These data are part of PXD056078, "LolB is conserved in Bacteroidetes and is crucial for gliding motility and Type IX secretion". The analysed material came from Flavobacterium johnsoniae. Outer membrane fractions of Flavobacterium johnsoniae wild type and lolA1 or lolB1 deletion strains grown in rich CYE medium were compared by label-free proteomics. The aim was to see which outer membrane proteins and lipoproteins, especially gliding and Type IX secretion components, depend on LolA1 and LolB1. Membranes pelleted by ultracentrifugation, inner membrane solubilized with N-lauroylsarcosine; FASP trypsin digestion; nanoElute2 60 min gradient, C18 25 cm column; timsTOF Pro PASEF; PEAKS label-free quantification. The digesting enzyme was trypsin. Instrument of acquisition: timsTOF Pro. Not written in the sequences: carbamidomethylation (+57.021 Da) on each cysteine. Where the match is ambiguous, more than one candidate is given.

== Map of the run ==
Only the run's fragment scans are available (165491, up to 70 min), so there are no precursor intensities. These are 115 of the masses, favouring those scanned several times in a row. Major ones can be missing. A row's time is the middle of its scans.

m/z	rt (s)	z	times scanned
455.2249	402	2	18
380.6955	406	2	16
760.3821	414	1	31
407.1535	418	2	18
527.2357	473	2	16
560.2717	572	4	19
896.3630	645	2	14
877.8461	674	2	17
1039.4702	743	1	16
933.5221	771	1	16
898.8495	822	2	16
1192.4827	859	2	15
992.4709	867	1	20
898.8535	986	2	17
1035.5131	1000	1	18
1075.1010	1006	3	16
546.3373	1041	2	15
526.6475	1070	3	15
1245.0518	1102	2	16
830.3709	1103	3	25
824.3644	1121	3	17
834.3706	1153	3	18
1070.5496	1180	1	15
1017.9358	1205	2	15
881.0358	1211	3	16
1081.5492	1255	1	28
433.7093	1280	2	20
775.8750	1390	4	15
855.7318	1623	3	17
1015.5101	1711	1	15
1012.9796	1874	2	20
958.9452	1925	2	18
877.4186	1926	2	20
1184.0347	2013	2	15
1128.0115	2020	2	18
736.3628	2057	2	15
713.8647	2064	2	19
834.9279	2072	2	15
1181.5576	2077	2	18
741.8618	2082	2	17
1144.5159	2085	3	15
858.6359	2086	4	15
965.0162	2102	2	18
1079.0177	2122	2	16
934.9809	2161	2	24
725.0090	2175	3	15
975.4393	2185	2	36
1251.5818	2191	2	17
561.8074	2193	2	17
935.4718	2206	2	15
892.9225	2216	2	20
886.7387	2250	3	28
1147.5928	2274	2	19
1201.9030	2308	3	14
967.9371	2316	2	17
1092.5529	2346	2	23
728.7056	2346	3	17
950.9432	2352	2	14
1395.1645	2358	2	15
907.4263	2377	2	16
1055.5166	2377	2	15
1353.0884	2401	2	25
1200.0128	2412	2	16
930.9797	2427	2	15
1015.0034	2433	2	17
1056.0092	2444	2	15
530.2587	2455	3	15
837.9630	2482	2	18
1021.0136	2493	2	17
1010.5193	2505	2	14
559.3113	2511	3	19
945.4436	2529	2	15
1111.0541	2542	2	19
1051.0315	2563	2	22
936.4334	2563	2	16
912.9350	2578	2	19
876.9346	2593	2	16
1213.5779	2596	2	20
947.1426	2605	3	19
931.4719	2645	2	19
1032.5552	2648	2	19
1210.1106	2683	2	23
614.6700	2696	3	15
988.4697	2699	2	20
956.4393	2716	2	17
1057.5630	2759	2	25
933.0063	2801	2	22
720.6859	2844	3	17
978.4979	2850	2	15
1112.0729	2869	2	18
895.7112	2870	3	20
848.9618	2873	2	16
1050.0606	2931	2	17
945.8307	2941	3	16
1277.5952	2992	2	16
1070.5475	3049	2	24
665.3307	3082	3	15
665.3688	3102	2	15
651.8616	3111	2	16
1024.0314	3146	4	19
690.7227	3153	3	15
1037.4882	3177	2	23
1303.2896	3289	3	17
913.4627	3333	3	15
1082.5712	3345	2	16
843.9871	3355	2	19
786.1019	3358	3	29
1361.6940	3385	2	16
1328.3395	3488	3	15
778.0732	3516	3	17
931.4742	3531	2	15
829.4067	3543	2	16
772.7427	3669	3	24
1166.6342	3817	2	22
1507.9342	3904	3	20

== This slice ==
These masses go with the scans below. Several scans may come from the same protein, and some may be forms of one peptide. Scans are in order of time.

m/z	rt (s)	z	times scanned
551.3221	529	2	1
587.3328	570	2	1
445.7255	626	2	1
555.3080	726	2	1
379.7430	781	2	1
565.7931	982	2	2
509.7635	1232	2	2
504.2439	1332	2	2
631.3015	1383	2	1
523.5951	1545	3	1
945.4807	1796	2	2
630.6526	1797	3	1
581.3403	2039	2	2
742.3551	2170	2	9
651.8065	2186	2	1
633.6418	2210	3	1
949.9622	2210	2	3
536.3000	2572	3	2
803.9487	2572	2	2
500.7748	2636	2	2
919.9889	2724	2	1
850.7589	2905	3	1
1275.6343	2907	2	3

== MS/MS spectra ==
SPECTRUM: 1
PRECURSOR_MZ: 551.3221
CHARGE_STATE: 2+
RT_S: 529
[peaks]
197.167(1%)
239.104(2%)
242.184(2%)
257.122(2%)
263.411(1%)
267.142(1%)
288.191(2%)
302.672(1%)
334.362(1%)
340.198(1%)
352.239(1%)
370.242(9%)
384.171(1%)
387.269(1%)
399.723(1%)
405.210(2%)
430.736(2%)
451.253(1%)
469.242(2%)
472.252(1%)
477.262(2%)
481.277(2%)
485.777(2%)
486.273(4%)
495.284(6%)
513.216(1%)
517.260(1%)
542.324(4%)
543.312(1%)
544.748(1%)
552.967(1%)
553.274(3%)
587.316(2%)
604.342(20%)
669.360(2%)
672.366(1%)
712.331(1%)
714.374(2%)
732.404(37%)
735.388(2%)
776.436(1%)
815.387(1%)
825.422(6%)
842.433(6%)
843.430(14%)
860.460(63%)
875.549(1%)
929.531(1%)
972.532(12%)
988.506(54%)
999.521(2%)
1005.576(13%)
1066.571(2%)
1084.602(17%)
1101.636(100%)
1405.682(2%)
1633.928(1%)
Leading candidate: IKQQTNTIR
Assignment confidence: 90%
Source protein: Uncharacterized protein (Fjoh_4288, A5FBW9)
Ion assignments: b2 at 242.184, y5++ at 302.672, b3-H2O at 352.239, b3 at 370.242, y7++ at 430.736, b4-NH3 at 481.277, y8-H2O++ at 485.777, y4-NH3 at 486.273, p-H2O++ at 542.324, y5-NH3 at 587.316, y5 at 604.342, y6 at 732.404, y7-H2O at 842.433, y7-NH3 at 843.430, y7 at 860.460, p at 1101.636

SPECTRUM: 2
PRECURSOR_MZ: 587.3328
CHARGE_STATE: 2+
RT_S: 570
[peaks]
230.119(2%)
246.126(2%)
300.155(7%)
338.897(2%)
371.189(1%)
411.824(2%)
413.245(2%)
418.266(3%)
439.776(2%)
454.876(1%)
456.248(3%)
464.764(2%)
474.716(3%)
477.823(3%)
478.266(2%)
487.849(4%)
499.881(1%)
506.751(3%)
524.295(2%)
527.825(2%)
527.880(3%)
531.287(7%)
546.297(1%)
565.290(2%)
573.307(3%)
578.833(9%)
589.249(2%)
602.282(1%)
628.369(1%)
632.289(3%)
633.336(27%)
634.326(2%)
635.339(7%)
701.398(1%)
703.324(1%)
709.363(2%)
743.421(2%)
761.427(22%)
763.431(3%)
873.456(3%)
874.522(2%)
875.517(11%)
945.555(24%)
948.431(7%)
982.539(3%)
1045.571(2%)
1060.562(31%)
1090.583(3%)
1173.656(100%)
Leading candidate: IDALKSENKR
Assignment confidence: 99%
Source protein: Uncharacterized protein (Fjoh_4288, A5FBW9)
Ion assignments: b3 at 300.155, b4 at 413.245, y8-NH3++ at 464.764, y4 at 546.297, b6 at 628.369, y5 at 633.336, y6-H2O at 743.421, y6 at 761.427, y7 at 874.522, y8 at 945.555, b9-NH3 at 982.539, y9 at 1060.562, p at 1173.656

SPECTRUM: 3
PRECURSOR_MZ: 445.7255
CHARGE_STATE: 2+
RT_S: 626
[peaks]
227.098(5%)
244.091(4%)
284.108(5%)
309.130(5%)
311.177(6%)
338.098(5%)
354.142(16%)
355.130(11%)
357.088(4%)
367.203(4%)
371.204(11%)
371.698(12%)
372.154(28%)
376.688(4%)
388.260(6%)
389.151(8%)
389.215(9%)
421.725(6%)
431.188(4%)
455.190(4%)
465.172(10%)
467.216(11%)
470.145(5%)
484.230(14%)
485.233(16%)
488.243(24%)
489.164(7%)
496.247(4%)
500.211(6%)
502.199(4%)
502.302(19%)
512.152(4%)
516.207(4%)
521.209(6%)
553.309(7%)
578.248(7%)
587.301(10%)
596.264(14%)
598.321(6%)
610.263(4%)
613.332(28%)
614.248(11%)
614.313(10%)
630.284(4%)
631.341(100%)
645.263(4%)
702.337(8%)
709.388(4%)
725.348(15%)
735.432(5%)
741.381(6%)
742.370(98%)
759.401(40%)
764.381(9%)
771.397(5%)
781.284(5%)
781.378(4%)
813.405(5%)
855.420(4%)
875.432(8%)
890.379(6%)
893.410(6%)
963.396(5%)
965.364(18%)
Leading candidate: MQENQIK
Assignment confidence: 98%
Source protein: Uncharacterized protein (Fjoh_4288, A5FBW9)
Ion assignments: int. QEN-H2O at 354.142, y6-H2O++ at 371.204, y6-NH3++ at 371.698, int. QEN at 372.154, y3 at 388.260, b3 at 389.151, int. QENQ at 500.211, y4 at 502.302, y5-H2O at 613.332, y5-NH3 at 614.313, y5 at 631.341, y6-H2O at 741.381, y6-NH3 at 742.370, y6 at 759.401

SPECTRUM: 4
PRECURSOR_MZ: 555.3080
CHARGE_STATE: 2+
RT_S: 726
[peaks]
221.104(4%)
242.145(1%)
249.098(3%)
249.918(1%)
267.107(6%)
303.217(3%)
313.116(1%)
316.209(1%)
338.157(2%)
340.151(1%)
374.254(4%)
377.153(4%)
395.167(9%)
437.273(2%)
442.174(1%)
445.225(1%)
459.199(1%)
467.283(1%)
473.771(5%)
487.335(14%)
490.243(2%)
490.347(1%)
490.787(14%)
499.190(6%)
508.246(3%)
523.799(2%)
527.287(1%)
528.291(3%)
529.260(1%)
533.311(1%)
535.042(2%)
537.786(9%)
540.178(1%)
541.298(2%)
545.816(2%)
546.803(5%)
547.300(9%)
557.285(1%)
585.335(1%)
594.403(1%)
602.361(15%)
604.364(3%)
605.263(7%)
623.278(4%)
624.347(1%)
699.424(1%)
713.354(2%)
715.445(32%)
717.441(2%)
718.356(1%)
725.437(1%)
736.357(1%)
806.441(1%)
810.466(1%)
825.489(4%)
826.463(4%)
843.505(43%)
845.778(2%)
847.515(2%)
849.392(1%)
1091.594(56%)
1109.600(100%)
Leading candidate: EHQLDIAKR
Assignment confidence: 99%
Source protein: Uncharacterized protein (Fjoh_4288, A5FBW9)
Ion assignments: b2-H2O at 249.098, b2 at 267.107, y2 at 303.217, y3 at 374.254, b3-H2O at 377.153, b3 at 395.167, y4 at 487.335, b4-H2O at 490.243, y8++ at 490.787, b4 at 508.246, y5-NH3 at 585.335, y5 at 602.361, b5-H2O at 605.263, b5 at 623.278, y6 at 715.445, b6-H2O at 718.356, b6 at 736.357, y7-H2O at 825.489, y7 at 843.505, p at 1109.600

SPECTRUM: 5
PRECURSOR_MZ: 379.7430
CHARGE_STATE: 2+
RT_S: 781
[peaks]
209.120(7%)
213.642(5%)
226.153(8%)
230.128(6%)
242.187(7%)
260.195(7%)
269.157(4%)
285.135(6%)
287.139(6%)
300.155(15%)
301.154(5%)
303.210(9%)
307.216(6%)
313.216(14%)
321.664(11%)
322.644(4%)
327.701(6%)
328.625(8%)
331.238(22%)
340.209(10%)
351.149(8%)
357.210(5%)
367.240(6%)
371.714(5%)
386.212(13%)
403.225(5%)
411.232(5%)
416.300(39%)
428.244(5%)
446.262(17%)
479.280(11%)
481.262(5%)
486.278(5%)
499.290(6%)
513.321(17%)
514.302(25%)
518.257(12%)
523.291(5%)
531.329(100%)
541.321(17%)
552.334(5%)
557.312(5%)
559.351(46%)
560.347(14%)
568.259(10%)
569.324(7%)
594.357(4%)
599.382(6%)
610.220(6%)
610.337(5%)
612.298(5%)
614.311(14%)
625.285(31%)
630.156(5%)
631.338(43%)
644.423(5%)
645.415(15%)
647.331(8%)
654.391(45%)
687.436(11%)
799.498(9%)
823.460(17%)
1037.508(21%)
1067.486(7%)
Leading candidate: AKIDALK
Assignment confidence: 80%
Source protein: Uncharacterized protein (Fjoh_4288, A5FBW9), if the peptide is right
Ion assignments: y2-H2O at 242.187, y2 at 260.195, y3 at 331.238, b4-NH3 at 411.232, b4 at 428.244, y4 at 446.262, b5 at 499.290, y5 at 559.351, b6-H2O at 594.357, y6 at 687.436

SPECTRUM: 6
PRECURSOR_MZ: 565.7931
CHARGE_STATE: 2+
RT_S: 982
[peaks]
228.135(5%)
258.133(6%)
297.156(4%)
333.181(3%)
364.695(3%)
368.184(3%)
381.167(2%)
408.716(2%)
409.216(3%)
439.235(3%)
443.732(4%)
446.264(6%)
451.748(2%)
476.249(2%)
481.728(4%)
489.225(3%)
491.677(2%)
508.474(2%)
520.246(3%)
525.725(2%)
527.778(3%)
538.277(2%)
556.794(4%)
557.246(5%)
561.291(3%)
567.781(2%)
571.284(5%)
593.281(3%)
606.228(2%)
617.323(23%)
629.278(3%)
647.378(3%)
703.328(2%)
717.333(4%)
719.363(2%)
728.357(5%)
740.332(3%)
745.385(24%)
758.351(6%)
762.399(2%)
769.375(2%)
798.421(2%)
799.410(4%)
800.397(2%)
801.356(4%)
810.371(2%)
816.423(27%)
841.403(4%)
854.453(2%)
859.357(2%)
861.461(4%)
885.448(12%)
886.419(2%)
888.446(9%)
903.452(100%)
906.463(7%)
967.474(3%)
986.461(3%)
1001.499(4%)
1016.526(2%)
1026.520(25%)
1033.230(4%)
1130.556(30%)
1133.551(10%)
Leading candidate: no confident match

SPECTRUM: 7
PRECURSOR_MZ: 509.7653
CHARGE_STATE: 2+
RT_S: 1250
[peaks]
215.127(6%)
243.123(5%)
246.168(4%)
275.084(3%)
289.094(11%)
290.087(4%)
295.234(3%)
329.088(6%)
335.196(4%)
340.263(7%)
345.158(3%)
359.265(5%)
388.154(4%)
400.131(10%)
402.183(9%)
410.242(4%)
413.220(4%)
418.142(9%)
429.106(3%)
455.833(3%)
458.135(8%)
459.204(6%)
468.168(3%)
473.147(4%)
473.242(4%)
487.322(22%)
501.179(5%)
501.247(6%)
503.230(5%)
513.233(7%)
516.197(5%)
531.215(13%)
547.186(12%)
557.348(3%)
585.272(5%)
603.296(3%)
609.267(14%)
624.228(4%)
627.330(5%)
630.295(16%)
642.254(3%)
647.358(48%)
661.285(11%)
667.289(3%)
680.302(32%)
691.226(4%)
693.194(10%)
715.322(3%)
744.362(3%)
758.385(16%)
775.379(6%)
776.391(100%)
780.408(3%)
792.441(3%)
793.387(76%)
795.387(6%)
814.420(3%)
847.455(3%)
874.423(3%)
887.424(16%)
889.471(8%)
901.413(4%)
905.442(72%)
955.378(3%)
Leading candidate: LEECGALVK
Assignment confidence: 99%
Source protein: Uncharacterized protein (Fjoh_4288, A5FBW9)
Ion assignments: int. CGA at 289.094, y3 at 359.265, int. CGAL at 402.183, int. ECGA at 418.142, y5 at 487.322, p-NH3++ at 501.247, b6-H2O at 642.254, y6 at 647.358, y7-H2O at 758.385, y7 at 776.391, y8-H2O at 887.424, y8 at 905.442

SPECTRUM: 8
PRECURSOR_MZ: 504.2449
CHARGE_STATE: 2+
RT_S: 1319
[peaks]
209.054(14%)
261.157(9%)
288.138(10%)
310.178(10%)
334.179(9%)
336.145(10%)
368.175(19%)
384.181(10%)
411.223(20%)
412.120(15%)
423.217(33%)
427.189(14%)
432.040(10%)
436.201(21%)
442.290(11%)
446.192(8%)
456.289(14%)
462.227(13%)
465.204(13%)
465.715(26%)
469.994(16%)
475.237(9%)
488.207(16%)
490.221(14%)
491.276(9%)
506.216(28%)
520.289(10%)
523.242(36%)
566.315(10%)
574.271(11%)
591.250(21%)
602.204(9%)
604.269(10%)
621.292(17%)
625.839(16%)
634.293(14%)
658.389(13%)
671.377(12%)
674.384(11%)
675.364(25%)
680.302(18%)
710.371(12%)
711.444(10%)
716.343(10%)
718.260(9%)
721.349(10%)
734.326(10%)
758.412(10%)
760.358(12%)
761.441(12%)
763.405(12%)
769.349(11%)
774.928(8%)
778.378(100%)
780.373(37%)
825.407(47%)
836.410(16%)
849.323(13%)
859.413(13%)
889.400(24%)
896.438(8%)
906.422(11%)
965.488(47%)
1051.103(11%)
Leading candidate: TQGFYTYK
Assignment confidence: 99%
Source protein: Y_Y_Y domain-containing protein (SAMN05444388_105176, A0A1M5NZ59)
Ion assignments: y2 at 310.178, y3 at 411.223, b6-H2O at 680.302, y5 at 721.349, y6-H2O at 760.358, y6 at 778.378, y7-NH3 at 889.400, y7 at 906.422

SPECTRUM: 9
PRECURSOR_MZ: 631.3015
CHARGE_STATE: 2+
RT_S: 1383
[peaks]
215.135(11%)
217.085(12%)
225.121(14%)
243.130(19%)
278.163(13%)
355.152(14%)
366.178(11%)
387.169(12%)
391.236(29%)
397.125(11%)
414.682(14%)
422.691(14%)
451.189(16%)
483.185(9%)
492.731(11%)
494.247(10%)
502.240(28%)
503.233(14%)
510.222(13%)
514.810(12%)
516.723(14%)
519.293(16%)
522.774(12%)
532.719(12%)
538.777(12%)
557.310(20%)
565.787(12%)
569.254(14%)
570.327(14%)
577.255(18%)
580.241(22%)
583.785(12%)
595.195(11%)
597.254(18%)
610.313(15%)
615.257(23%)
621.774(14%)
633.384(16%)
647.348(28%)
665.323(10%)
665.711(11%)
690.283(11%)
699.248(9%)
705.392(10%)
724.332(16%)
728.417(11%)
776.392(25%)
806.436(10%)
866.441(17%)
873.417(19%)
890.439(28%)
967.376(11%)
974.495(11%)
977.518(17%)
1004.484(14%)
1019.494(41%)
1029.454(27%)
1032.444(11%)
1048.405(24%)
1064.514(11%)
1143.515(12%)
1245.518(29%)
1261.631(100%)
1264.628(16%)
Leading candidate: ELENEQQLMK
Assignment confidence: 90%
Source protein: Y_Y_Y domain-containing protein (SAMN05444388_105176, A0A1M5NZ59)
Ion assignments: a2 at 215.135, b2-H2O at 225.121, b2 at 243.130, y3 at 391.236, y4 at 519.293, b5-H2O at 597.254, b5 at 615.257, y5 at 647.348, y6 at 776.392, y7-NH3 at 873.417, y7 at 890.439, y8 at 1019.494

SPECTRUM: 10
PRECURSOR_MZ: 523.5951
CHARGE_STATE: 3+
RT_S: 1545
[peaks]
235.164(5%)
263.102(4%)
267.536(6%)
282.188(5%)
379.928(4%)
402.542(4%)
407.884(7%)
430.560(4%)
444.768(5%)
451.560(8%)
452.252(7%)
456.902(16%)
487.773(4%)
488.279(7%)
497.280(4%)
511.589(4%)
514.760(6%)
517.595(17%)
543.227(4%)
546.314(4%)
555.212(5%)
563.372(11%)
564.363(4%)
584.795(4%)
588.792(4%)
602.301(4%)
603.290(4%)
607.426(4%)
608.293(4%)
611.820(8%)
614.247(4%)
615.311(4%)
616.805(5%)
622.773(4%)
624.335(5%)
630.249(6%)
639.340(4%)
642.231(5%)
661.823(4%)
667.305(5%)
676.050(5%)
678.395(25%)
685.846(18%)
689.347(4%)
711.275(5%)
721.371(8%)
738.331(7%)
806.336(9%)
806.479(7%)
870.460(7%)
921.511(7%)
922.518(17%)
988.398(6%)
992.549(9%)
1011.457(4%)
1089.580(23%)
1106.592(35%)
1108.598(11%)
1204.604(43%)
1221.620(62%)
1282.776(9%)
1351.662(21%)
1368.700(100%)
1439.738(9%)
Leading candidate: EAFDNADKDFLKR
Assignment confidence: 99%
Source protein: Y_Y_Y domain-containing protein (SAMN05444388_105176, A0A1M5NZ59)
Ion assignments: int. FD at 263.102, y4++ at 282.188, y7-H2O++ at 452.252, y11+++ at 456.902, y8-H2O++ at 487.773, p-H2O+++ at 517.595, y4 at 563.372, y10-H2O++ at 602.301, b6-H2O at 630.249, y5 at 678.395, y6 at 806.479, y7 at 921.511, b9-H2O at 988.398, y8 at 992.549, y9-NH3 at 1089.580, y9 at 1106.592, y10-NH3 at 1204.604, y10 at 1221.620, y11-NH3 at 1351.662, y11 at 1368.700, y12 at 1439.738

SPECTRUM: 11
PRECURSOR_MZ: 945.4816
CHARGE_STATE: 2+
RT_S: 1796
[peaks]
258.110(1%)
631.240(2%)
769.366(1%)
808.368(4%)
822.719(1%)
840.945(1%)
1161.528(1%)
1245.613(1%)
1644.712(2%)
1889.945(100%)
Leading candidate: MQENQIKLEECGALVK
Assignment confidence: 60%
Source protein: Uncharacterized protein (Fjoh_4288, A5FBW9), if the peptide is right
Ion assignments: b5 at 631.240, p at 1889.945

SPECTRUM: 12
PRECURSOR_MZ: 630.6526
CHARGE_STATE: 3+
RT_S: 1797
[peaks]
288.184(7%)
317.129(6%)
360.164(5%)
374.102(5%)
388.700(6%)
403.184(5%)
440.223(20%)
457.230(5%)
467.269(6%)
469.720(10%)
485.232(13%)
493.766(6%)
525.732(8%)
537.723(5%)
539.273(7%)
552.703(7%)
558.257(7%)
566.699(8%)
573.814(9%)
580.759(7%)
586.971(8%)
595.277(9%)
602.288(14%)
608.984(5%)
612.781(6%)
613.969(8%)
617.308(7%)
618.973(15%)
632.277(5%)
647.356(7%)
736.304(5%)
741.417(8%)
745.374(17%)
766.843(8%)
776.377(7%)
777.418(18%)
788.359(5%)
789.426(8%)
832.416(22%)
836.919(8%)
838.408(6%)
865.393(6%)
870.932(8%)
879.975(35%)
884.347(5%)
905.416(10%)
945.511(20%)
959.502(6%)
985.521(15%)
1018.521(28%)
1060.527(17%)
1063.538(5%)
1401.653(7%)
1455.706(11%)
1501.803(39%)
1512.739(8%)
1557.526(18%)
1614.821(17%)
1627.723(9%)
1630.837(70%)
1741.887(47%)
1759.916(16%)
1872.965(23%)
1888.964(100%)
Leading candidate: MQENQIKLEECGALVK
Assignment confidence: 90%
Source protein: Uncharacterized protein (Fjoh_4288, A5FBW9)
Ion assignments: y7++ at 388.700, int. ENQI at 485.232, y10++ at 573.814, y15+++ at 586.971, y6 at 647.356, b8 at 985.521, y9 at 1018.521, y13 at 1501.803, b14-NH3 at 1627.723, y14 at 1630.837, y15-NH3 at 1741.887

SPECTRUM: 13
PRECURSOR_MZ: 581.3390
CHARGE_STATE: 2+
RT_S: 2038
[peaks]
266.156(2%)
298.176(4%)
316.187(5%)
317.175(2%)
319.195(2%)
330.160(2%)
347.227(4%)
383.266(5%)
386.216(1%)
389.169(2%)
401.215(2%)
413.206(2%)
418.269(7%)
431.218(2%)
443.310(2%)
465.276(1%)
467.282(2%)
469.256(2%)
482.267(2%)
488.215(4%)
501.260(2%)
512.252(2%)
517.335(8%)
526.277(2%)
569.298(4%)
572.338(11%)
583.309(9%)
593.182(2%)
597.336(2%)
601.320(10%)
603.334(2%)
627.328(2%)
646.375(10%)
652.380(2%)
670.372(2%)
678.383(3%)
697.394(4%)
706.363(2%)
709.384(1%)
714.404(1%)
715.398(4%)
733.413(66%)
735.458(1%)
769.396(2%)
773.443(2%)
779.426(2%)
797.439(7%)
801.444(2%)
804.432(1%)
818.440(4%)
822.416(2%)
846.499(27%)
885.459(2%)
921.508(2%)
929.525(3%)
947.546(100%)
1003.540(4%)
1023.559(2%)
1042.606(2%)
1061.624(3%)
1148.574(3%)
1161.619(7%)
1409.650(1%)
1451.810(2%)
Leading candidate: TITISEVAISK
Assignment confidence: 99%
Source protein: Thioredoxin family protein (Fjoh_0571, A5FMG8)
Ion assignments: b3-H2O at 298.176, b3 at 316.187, y3 at 347.227, y4 at 418.269, int. TISE at 431.218, y9-H2O++ at 465.276, y5 at 517.335, p-H2O++ at 572.338, b6-H2O at 627.328, y6 at 646.375, y7-H2O at 715.398, y7 at 733.413, b8-H2O at 797.439, y8 at 846.499, y9-H2O at 929.525, y9 at 947.546, y10-H2O at 1042.606

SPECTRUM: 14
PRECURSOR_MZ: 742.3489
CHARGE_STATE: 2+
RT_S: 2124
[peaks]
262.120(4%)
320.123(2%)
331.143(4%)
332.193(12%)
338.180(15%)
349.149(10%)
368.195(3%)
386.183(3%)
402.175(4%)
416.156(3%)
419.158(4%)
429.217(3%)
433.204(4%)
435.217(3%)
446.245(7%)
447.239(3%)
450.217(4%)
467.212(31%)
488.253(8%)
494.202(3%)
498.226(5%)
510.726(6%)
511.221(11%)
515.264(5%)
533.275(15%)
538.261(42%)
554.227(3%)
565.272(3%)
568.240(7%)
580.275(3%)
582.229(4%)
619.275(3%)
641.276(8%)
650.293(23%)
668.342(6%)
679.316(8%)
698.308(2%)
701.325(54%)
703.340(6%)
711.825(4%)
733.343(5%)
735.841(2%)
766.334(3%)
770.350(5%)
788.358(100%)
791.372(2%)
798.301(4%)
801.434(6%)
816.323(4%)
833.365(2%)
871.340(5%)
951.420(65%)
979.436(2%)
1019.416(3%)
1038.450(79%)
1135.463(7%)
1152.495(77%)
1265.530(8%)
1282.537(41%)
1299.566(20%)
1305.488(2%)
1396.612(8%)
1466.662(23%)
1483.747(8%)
Leading candidate: ALFNSYSYAEYR
Assignment confidence: 99%
Source protein: Thioredoxin family protein (Fjoh_0571, A5FMG8)
Ion assignments: int. FN at 262.120, b3 at 332.193, y2 at 338.180, int. FNS at 349.149, b4-NH3 at 429.217, b4 at 446.245, y7-H2O++ at 467.212, y8-H2O++ at 510.726, y8-NH3++ at 511.221, b5-H2O at 515.264, b5 at 533.275, y4 at 538.261, y9-NH3++ at 568.240, y10-H2O++ at 641.276, y10++ at 650.293, b6-NH3 at 679.316, y11-NH3++ at 698.308, y5 at 701.325, p-H2O++ at 733.343, b7-NH3 at 766.334, y6-H2O at 770.350, y6 at 788.358, y7 at 951.420, y8 at 1038.450, y9-NH3 at 1135.463, y9 at 1152.495, y10-NH3 at 1282.537, y10 at 1299.566

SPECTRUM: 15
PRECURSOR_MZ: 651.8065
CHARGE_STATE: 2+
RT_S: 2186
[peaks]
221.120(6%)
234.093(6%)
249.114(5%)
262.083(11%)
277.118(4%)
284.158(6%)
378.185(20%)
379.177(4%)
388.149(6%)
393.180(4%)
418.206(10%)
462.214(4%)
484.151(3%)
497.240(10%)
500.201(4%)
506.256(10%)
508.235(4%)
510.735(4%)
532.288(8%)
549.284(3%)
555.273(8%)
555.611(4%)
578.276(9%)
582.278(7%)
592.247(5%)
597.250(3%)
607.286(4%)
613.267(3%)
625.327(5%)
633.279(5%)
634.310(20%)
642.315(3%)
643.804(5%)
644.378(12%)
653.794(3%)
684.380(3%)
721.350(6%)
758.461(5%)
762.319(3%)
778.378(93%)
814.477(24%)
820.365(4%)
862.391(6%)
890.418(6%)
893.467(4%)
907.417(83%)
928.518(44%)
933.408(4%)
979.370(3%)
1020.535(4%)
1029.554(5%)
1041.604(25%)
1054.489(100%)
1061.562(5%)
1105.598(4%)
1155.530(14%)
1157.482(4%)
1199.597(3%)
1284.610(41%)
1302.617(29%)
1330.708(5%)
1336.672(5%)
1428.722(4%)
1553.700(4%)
Leading candidate: FTFEGSQDLMK
Assignment confidence: 99%
Source protein: Uncharacterized protein (Fjoh_4288, A5FBW9)
Ion assignments: int. FE at 277.118, b3-H2O at 378.185, y4 at 506.256, y10++ at 578.276, y6 at 721.350, y7 at 778.378, y8 at 907.417, y9 at 1054.489, y10 at 1155.530
Likely interfering peptide: TCLNGLLIQDR [z=2] - b2 at 262.083, y3 at 418.206, y7 at 814.477, y8 at 928.518, y9 at 1041.604

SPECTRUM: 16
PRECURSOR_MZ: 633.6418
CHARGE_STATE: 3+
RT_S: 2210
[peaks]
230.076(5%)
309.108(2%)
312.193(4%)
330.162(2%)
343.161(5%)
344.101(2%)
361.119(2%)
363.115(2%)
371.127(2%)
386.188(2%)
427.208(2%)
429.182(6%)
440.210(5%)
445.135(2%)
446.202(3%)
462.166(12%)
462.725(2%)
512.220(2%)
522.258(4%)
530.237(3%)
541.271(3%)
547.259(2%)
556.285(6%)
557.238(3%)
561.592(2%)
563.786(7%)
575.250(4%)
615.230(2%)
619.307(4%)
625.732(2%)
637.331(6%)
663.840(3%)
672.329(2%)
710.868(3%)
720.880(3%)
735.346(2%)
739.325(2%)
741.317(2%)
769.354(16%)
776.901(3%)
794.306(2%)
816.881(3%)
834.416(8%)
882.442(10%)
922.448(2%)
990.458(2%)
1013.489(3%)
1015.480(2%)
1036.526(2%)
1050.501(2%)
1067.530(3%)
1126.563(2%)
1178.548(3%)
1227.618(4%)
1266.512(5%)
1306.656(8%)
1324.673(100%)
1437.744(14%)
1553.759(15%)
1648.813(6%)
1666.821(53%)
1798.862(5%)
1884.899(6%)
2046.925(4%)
Leading candidate: TMNDLPTLMLHNDQQK
Assignment confidence: 99%
Source protein: Uncharacterized protein (Fjoh_4288, A5FBW9)
Ion assignments: int. ND at 230.076, int. LPT at 312.193, int. NDL at 343.161, int. MND at 361.119, b4-NH3 at 445.135, b4 at 462.166, b5-H2O at 557.238, y9++ at 563.786, b5 at 575.250, y12-NH3++ at 710.868, y6 at 769.354, y13++ at 776.901, y7 at 882.442, y8 at 1013.489, y9 at 1126.563, y10 at 1227.618, y11-H2O at 1306.656, y11 at 1324.673, y12 at 1437.744, y14-H2O at 1648.813, y14 at 1666.821

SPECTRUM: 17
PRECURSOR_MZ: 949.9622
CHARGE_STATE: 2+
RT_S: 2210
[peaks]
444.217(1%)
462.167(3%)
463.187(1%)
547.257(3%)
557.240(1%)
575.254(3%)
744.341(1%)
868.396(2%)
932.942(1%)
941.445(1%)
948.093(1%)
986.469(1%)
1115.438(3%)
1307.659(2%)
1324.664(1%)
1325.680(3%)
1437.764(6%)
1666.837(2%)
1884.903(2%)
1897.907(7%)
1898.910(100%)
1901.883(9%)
The same neutral mass as scan 16, at another charge and at about the same time. The peaks in common include scan 16's b4, b5, y12 and y14.
Leading candidate: TMNDLPTLMLHNDQQK
Assignment confidence: 60%
Source protein: Uncharacterized protein (Fjoh_4288, A5FBW9), if the peptide is right
Ion assignments: b4 at 462.167, a5 at 547.257, b5-H2O at 557.240, b5 at 575.254, b15-NH3++ at 868.396, p-NH3++ at 941.445, y11-NH3 at 1307.659, y12 at 1437.764, y14 at 1666.837

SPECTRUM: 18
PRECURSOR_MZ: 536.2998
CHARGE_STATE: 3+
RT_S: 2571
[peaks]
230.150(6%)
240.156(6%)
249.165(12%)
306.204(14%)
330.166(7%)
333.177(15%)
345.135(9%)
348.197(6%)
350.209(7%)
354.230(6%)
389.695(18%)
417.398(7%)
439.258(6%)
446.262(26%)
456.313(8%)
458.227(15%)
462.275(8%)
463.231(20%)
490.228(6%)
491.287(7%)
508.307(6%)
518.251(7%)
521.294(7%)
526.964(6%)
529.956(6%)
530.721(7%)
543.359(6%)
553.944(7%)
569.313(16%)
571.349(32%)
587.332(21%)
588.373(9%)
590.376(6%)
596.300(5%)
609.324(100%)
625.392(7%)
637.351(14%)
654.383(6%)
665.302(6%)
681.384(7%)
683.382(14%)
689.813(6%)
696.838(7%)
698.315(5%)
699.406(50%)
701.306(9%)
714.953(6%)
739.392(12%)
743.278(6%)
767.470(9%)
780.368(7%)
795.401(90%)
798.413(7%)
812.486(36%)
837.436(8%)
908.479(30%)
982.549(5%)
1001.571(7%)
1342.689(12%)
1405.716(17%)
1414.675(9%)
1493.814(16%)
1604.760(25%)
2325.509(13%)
Leading candidate: IKTDLQLWYLADK
Assignment confidence: 99%
Source protein: Thioredoxin family protein (Fjoh_0571, A5FMG8)
Ion assignments: int. KT at 230.150, int. TDL at 330.166, y3 at 333.177, b6++ at 350.209, y6-NH3++ at 389.695, y4 at 446.262, int. TDLQ at 458.227, int. LWY at 463.231, b5 at 571.349, y5 at 609.324, b6-H2O at 681.384, b6 at 699.406, y6 at 795.401, b7 at 812.486, y7 at 908.479, y12 at 1493.814

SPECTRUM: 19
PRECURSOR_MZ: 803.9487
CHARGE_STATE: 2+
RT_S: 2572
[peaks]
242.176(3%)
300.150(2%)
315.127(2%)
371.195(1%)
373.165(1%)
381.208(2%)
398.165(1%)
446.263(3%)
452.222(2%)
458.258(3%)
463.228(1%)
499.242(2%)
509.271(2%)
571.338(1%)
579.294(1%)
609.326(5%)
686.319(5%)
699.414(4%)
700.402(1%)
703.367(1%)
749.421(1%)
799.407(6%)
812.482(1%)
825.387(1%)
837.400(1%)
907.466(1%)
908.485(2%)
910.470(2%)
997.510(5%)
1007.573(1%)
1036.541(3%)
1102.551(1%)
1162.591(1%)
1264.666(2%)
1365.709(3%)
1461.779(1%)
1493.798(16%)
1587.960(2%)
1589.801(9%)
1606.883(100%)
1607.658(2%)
The same neutral mass as scan 18, in a different charge state and at about the same time. The peaks in common include scan 18's b5, b6, b7, y4, y5, y7 and y12.
Leading candidate: IKTDLQLWYLADK
Assignment confidence: 99%
Source protein: Thioredoxin family protein (Fjoh_0571, A5FMG8)
Ion assignments: y4 at 446.263, b4 at 458.258, b5 at 571.338, y5 at 609.326, b6 at 699.414, b7 at 812.482, y7 at 908.485, y8 at 1036.541, y10 at 1264.666, y11 at 1365.709, y12 at 1493.798, p at 1606.883

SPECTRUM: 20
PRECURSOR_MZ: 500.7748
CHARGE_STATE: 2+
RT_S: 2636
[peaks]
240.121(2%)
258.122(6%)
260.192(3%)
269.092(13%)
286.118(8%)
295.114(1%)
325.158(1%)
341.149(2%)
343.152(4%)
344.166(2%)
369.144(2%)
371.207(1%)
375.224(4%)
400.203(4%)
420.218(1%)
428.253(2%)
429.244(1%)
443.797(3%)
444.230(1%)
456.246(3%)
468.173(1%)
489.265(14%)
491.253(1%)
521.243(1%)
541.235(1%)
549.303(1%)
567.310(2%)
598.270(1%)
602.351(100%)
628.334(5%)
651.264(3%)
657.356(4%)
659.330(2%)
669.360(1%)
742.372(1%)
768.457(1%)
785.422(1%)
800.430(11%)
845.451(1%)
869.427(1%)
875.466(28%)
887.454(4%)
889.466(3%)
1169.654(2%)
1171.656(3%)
Leading candidate: not identified

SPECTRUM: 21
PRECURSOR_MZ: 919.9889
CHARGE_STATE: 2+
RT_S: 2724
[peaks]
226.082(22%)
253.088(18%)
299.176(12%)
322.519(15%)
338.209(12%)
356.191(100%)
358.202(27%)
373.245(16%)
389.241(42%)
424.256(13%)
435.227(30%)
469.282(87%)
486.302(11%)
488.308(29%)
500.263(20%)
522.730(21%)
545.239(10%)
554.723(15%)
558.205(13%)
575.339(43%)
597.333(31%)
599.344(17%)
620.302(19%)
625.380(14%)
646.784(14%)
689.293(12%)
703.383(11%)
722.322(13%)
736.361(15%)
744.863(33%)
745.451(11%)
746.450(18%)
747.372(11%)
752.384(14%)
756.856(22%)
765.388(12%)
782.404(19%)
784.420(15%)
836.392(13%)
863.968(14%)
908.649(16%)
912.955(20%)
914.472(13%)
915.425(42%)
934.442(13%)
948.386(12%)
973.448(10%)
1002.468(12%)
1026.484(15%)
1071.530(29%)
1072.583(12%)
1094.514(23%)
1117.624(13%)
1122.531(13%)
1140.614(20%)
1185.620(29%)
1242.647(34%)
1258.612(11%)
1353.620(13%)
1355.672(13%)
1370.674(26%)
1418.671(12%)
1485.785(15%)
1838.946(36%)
Leading candidate: NQLLQGNYYGISVLEK
Assignment confidence: 50%
Alternative assignments: NQLLQGNYYGLSVLEK, probability 50%
These differ only by I and L, which have the same mass.
Source protein: Y_Y_Y domain-containing protein (SAMN05444388_105176, A0A1M5NZ59)
Ion assignments, assuming the first: b2-NH3 at 226.082, b3 at 356.191, y3 at 389.241, b4 at 469.282, y4 at 488.308, y5 at 575.339, b5 at 597.333, y7 at 745.451, b9 at 1094.514, y10 at 1185.620, y11 at 1242.647, y12 at 1370.674

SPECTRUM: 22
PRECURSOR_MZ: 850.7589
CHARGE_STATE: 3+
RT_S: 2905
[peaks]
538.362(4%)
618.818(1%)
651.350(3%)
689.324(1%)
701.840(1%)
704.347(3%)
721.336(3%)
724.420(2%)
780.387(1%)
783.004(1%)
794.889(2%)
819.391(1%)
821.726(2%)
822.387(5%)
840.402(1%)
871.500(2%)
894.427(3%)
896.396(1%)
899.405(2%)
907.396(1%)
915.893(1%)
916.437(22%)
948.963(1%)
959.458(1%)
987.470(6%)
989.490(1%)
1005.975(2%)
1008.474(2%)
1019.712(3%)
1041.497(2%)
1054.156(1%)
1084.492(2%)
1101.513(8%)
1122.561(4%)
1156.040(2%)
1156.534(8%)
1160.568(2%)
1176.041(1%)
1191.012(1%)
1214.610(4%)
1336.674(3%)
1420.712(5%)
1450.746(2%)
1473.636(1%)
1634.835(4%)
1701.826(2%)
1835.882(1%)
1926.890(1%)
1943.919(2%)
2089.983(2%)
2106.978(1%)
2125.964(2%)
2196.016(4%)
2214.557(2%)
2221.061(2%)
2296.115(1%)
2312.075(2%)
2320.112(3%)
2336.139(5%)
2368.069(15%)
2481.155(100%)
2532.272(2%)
Leading candidate: LTPLIGEFSTNYLNAPDQEAQTK
Assignment confidence: 99%
Source protein: Uncharacterized protein (Fjoh_4288, A5FBW9)
Ion assignments: b5 at 538.362, y12++ at 689.324, y6 at 704.347, b7 at 724.420, y7 at 819.391, y15++ at 840.402, b8 at 871.500, y8-NH3 at 899.405, y8 at 916.437, y9 at 987.470, y10-NH3 at 1084.492, y10 at 1101.513, y11 at 1214.610, b12 at 1336.674, b15 at 1634.835, y19 at 2125.964, y20-H2O at 2221.061, y21 at 2336.139

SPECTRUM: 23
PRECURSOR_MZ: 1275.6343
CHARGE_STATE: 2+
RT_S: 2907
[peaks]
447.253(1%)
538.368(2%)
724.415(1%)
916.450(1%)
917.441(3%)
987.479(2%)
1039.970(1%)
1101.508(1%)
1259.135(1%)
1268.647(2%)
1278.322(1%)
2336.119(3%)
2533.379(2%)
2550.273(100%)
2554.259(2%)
Same neutral mass as scan 22, at another charge and at about the same time. Shared peaks include that scan's b5, b7, y8, y9, y10 and y21.
Leading candidate: LTPLIGEFSTNYLNAPDQEAQTK
Assignment confidence: 90%
Source protein: Uncharacterized protein (Fjoh_4288, A5FBW9)
Ion assignments: y4 at 447.253, b5 at 538.368, b7 at 724.415, y8 at 916.450, y9 at 987.479, y10 at 1101.508, y21 at 2336.119

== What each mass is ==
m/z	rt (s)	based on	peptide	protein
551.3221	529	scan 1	IKQQTNTIR	Uncharacterized protein (A5FBW9)
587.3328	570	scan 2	IDALKSENKR	Uncharacterized protein (A5FBW9)
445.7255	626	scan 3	MQENQIK	Uncharacterized protein (A5FBW9)
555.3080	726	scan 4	EHQLDIAKR	Uncharacterized protein (A5FBW9)
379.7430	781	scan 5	AKIDALK (uncertain)	Uncharacterized protein (A5FBW9), if the peptide is right
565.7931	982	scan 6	unlabelled	-
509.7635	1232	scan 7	LEECGALVK	Uncharacterized protein (A5FBW9)
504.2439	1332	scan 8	TQGFYTYK	Y_Y_Y domain-containing protein (A0A1M5NZ59)
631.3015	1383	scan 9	ELENEQQLMK	Y_Y_Y domain-containing protein (A0A1M5NZ59)
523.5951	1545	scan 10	EAFDNADKDFLKR	Y_Y_Y domain-containing protein (A0A1M5NZ59)
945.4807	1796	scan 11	MQENQIKLEECGALVK (uncertain)	Uncharacterized protein (A5FBW9), if the peptide is right
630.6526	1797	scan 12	MQENQIKLEECGALVK	Uncharacterized protein (A5FBW9)
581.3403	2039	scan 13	TITISEVAISK	Thioredoxin family protein (A5FMG8)
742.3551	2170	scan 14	ALFNSYSYAEYR	Thioredoxin family protein (A5FMG8)
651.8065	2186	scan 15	FTFEGSQDLMK	Uncharacterized protein (A5FBW9)
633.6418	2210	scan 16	TMNDLPTLMLHNDQQK	Uncharacterized protein (A5FBW9)
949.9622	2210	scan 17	TMNDLPTLMLHNDQQK (uncertain)	Uncharacterized protein (A5FBW9), if the peptide is right
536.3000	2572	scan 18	IKTDLQLWYLADK	Thioredoxin family protein (A5FMG8)
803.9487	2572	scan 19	IKTDLQLWYLADK	Thioredoxin family protein (A5FMG8)
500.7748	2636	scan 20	unlabelled	-
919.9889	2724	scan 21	NQLLQGNYYGISVLEK (I or L uncertain)	Y_Y_Y domain-containing protein (A0A1M5NZ59)
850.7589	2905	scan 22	LTPLIGEFSTNYLNAPDQEAQTK	Uncharacterized protein (A5FBW9)
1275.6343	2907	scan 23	LTPLIGEFSTNYLNAPDQEAQTK	Uncharacterized protein (A5FBW9)

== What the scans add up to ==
- Scans 1, 2, 3, 4, 7, 12, 15, 16, 22 and 23: 9 peptides of Uncharacterized protein (Fjoh_4288, A5FBW9). These scans cover residues 44-53, 75-83, 116-138, 150-169 and 197-228 of its 245 residues. Scans 5, 11 and 17 may belong here too.
- Scans 8, 9, 10 and 21: 4 peptides of Y_Y_Y domain-containing protein (SAMN05444388_105176, A0A1M5NZ59). These scans cover residues 400-415, 465-472, 761-770 and 841-853 of its 918 residues.
- Scans 13, 14, 18 and 19: 3 peptides of Thioredoxin family protein (Fjoh_0571, A5FMG8). These scans cover residues 8-19, 57-67 and 173-185 of its 205 residues.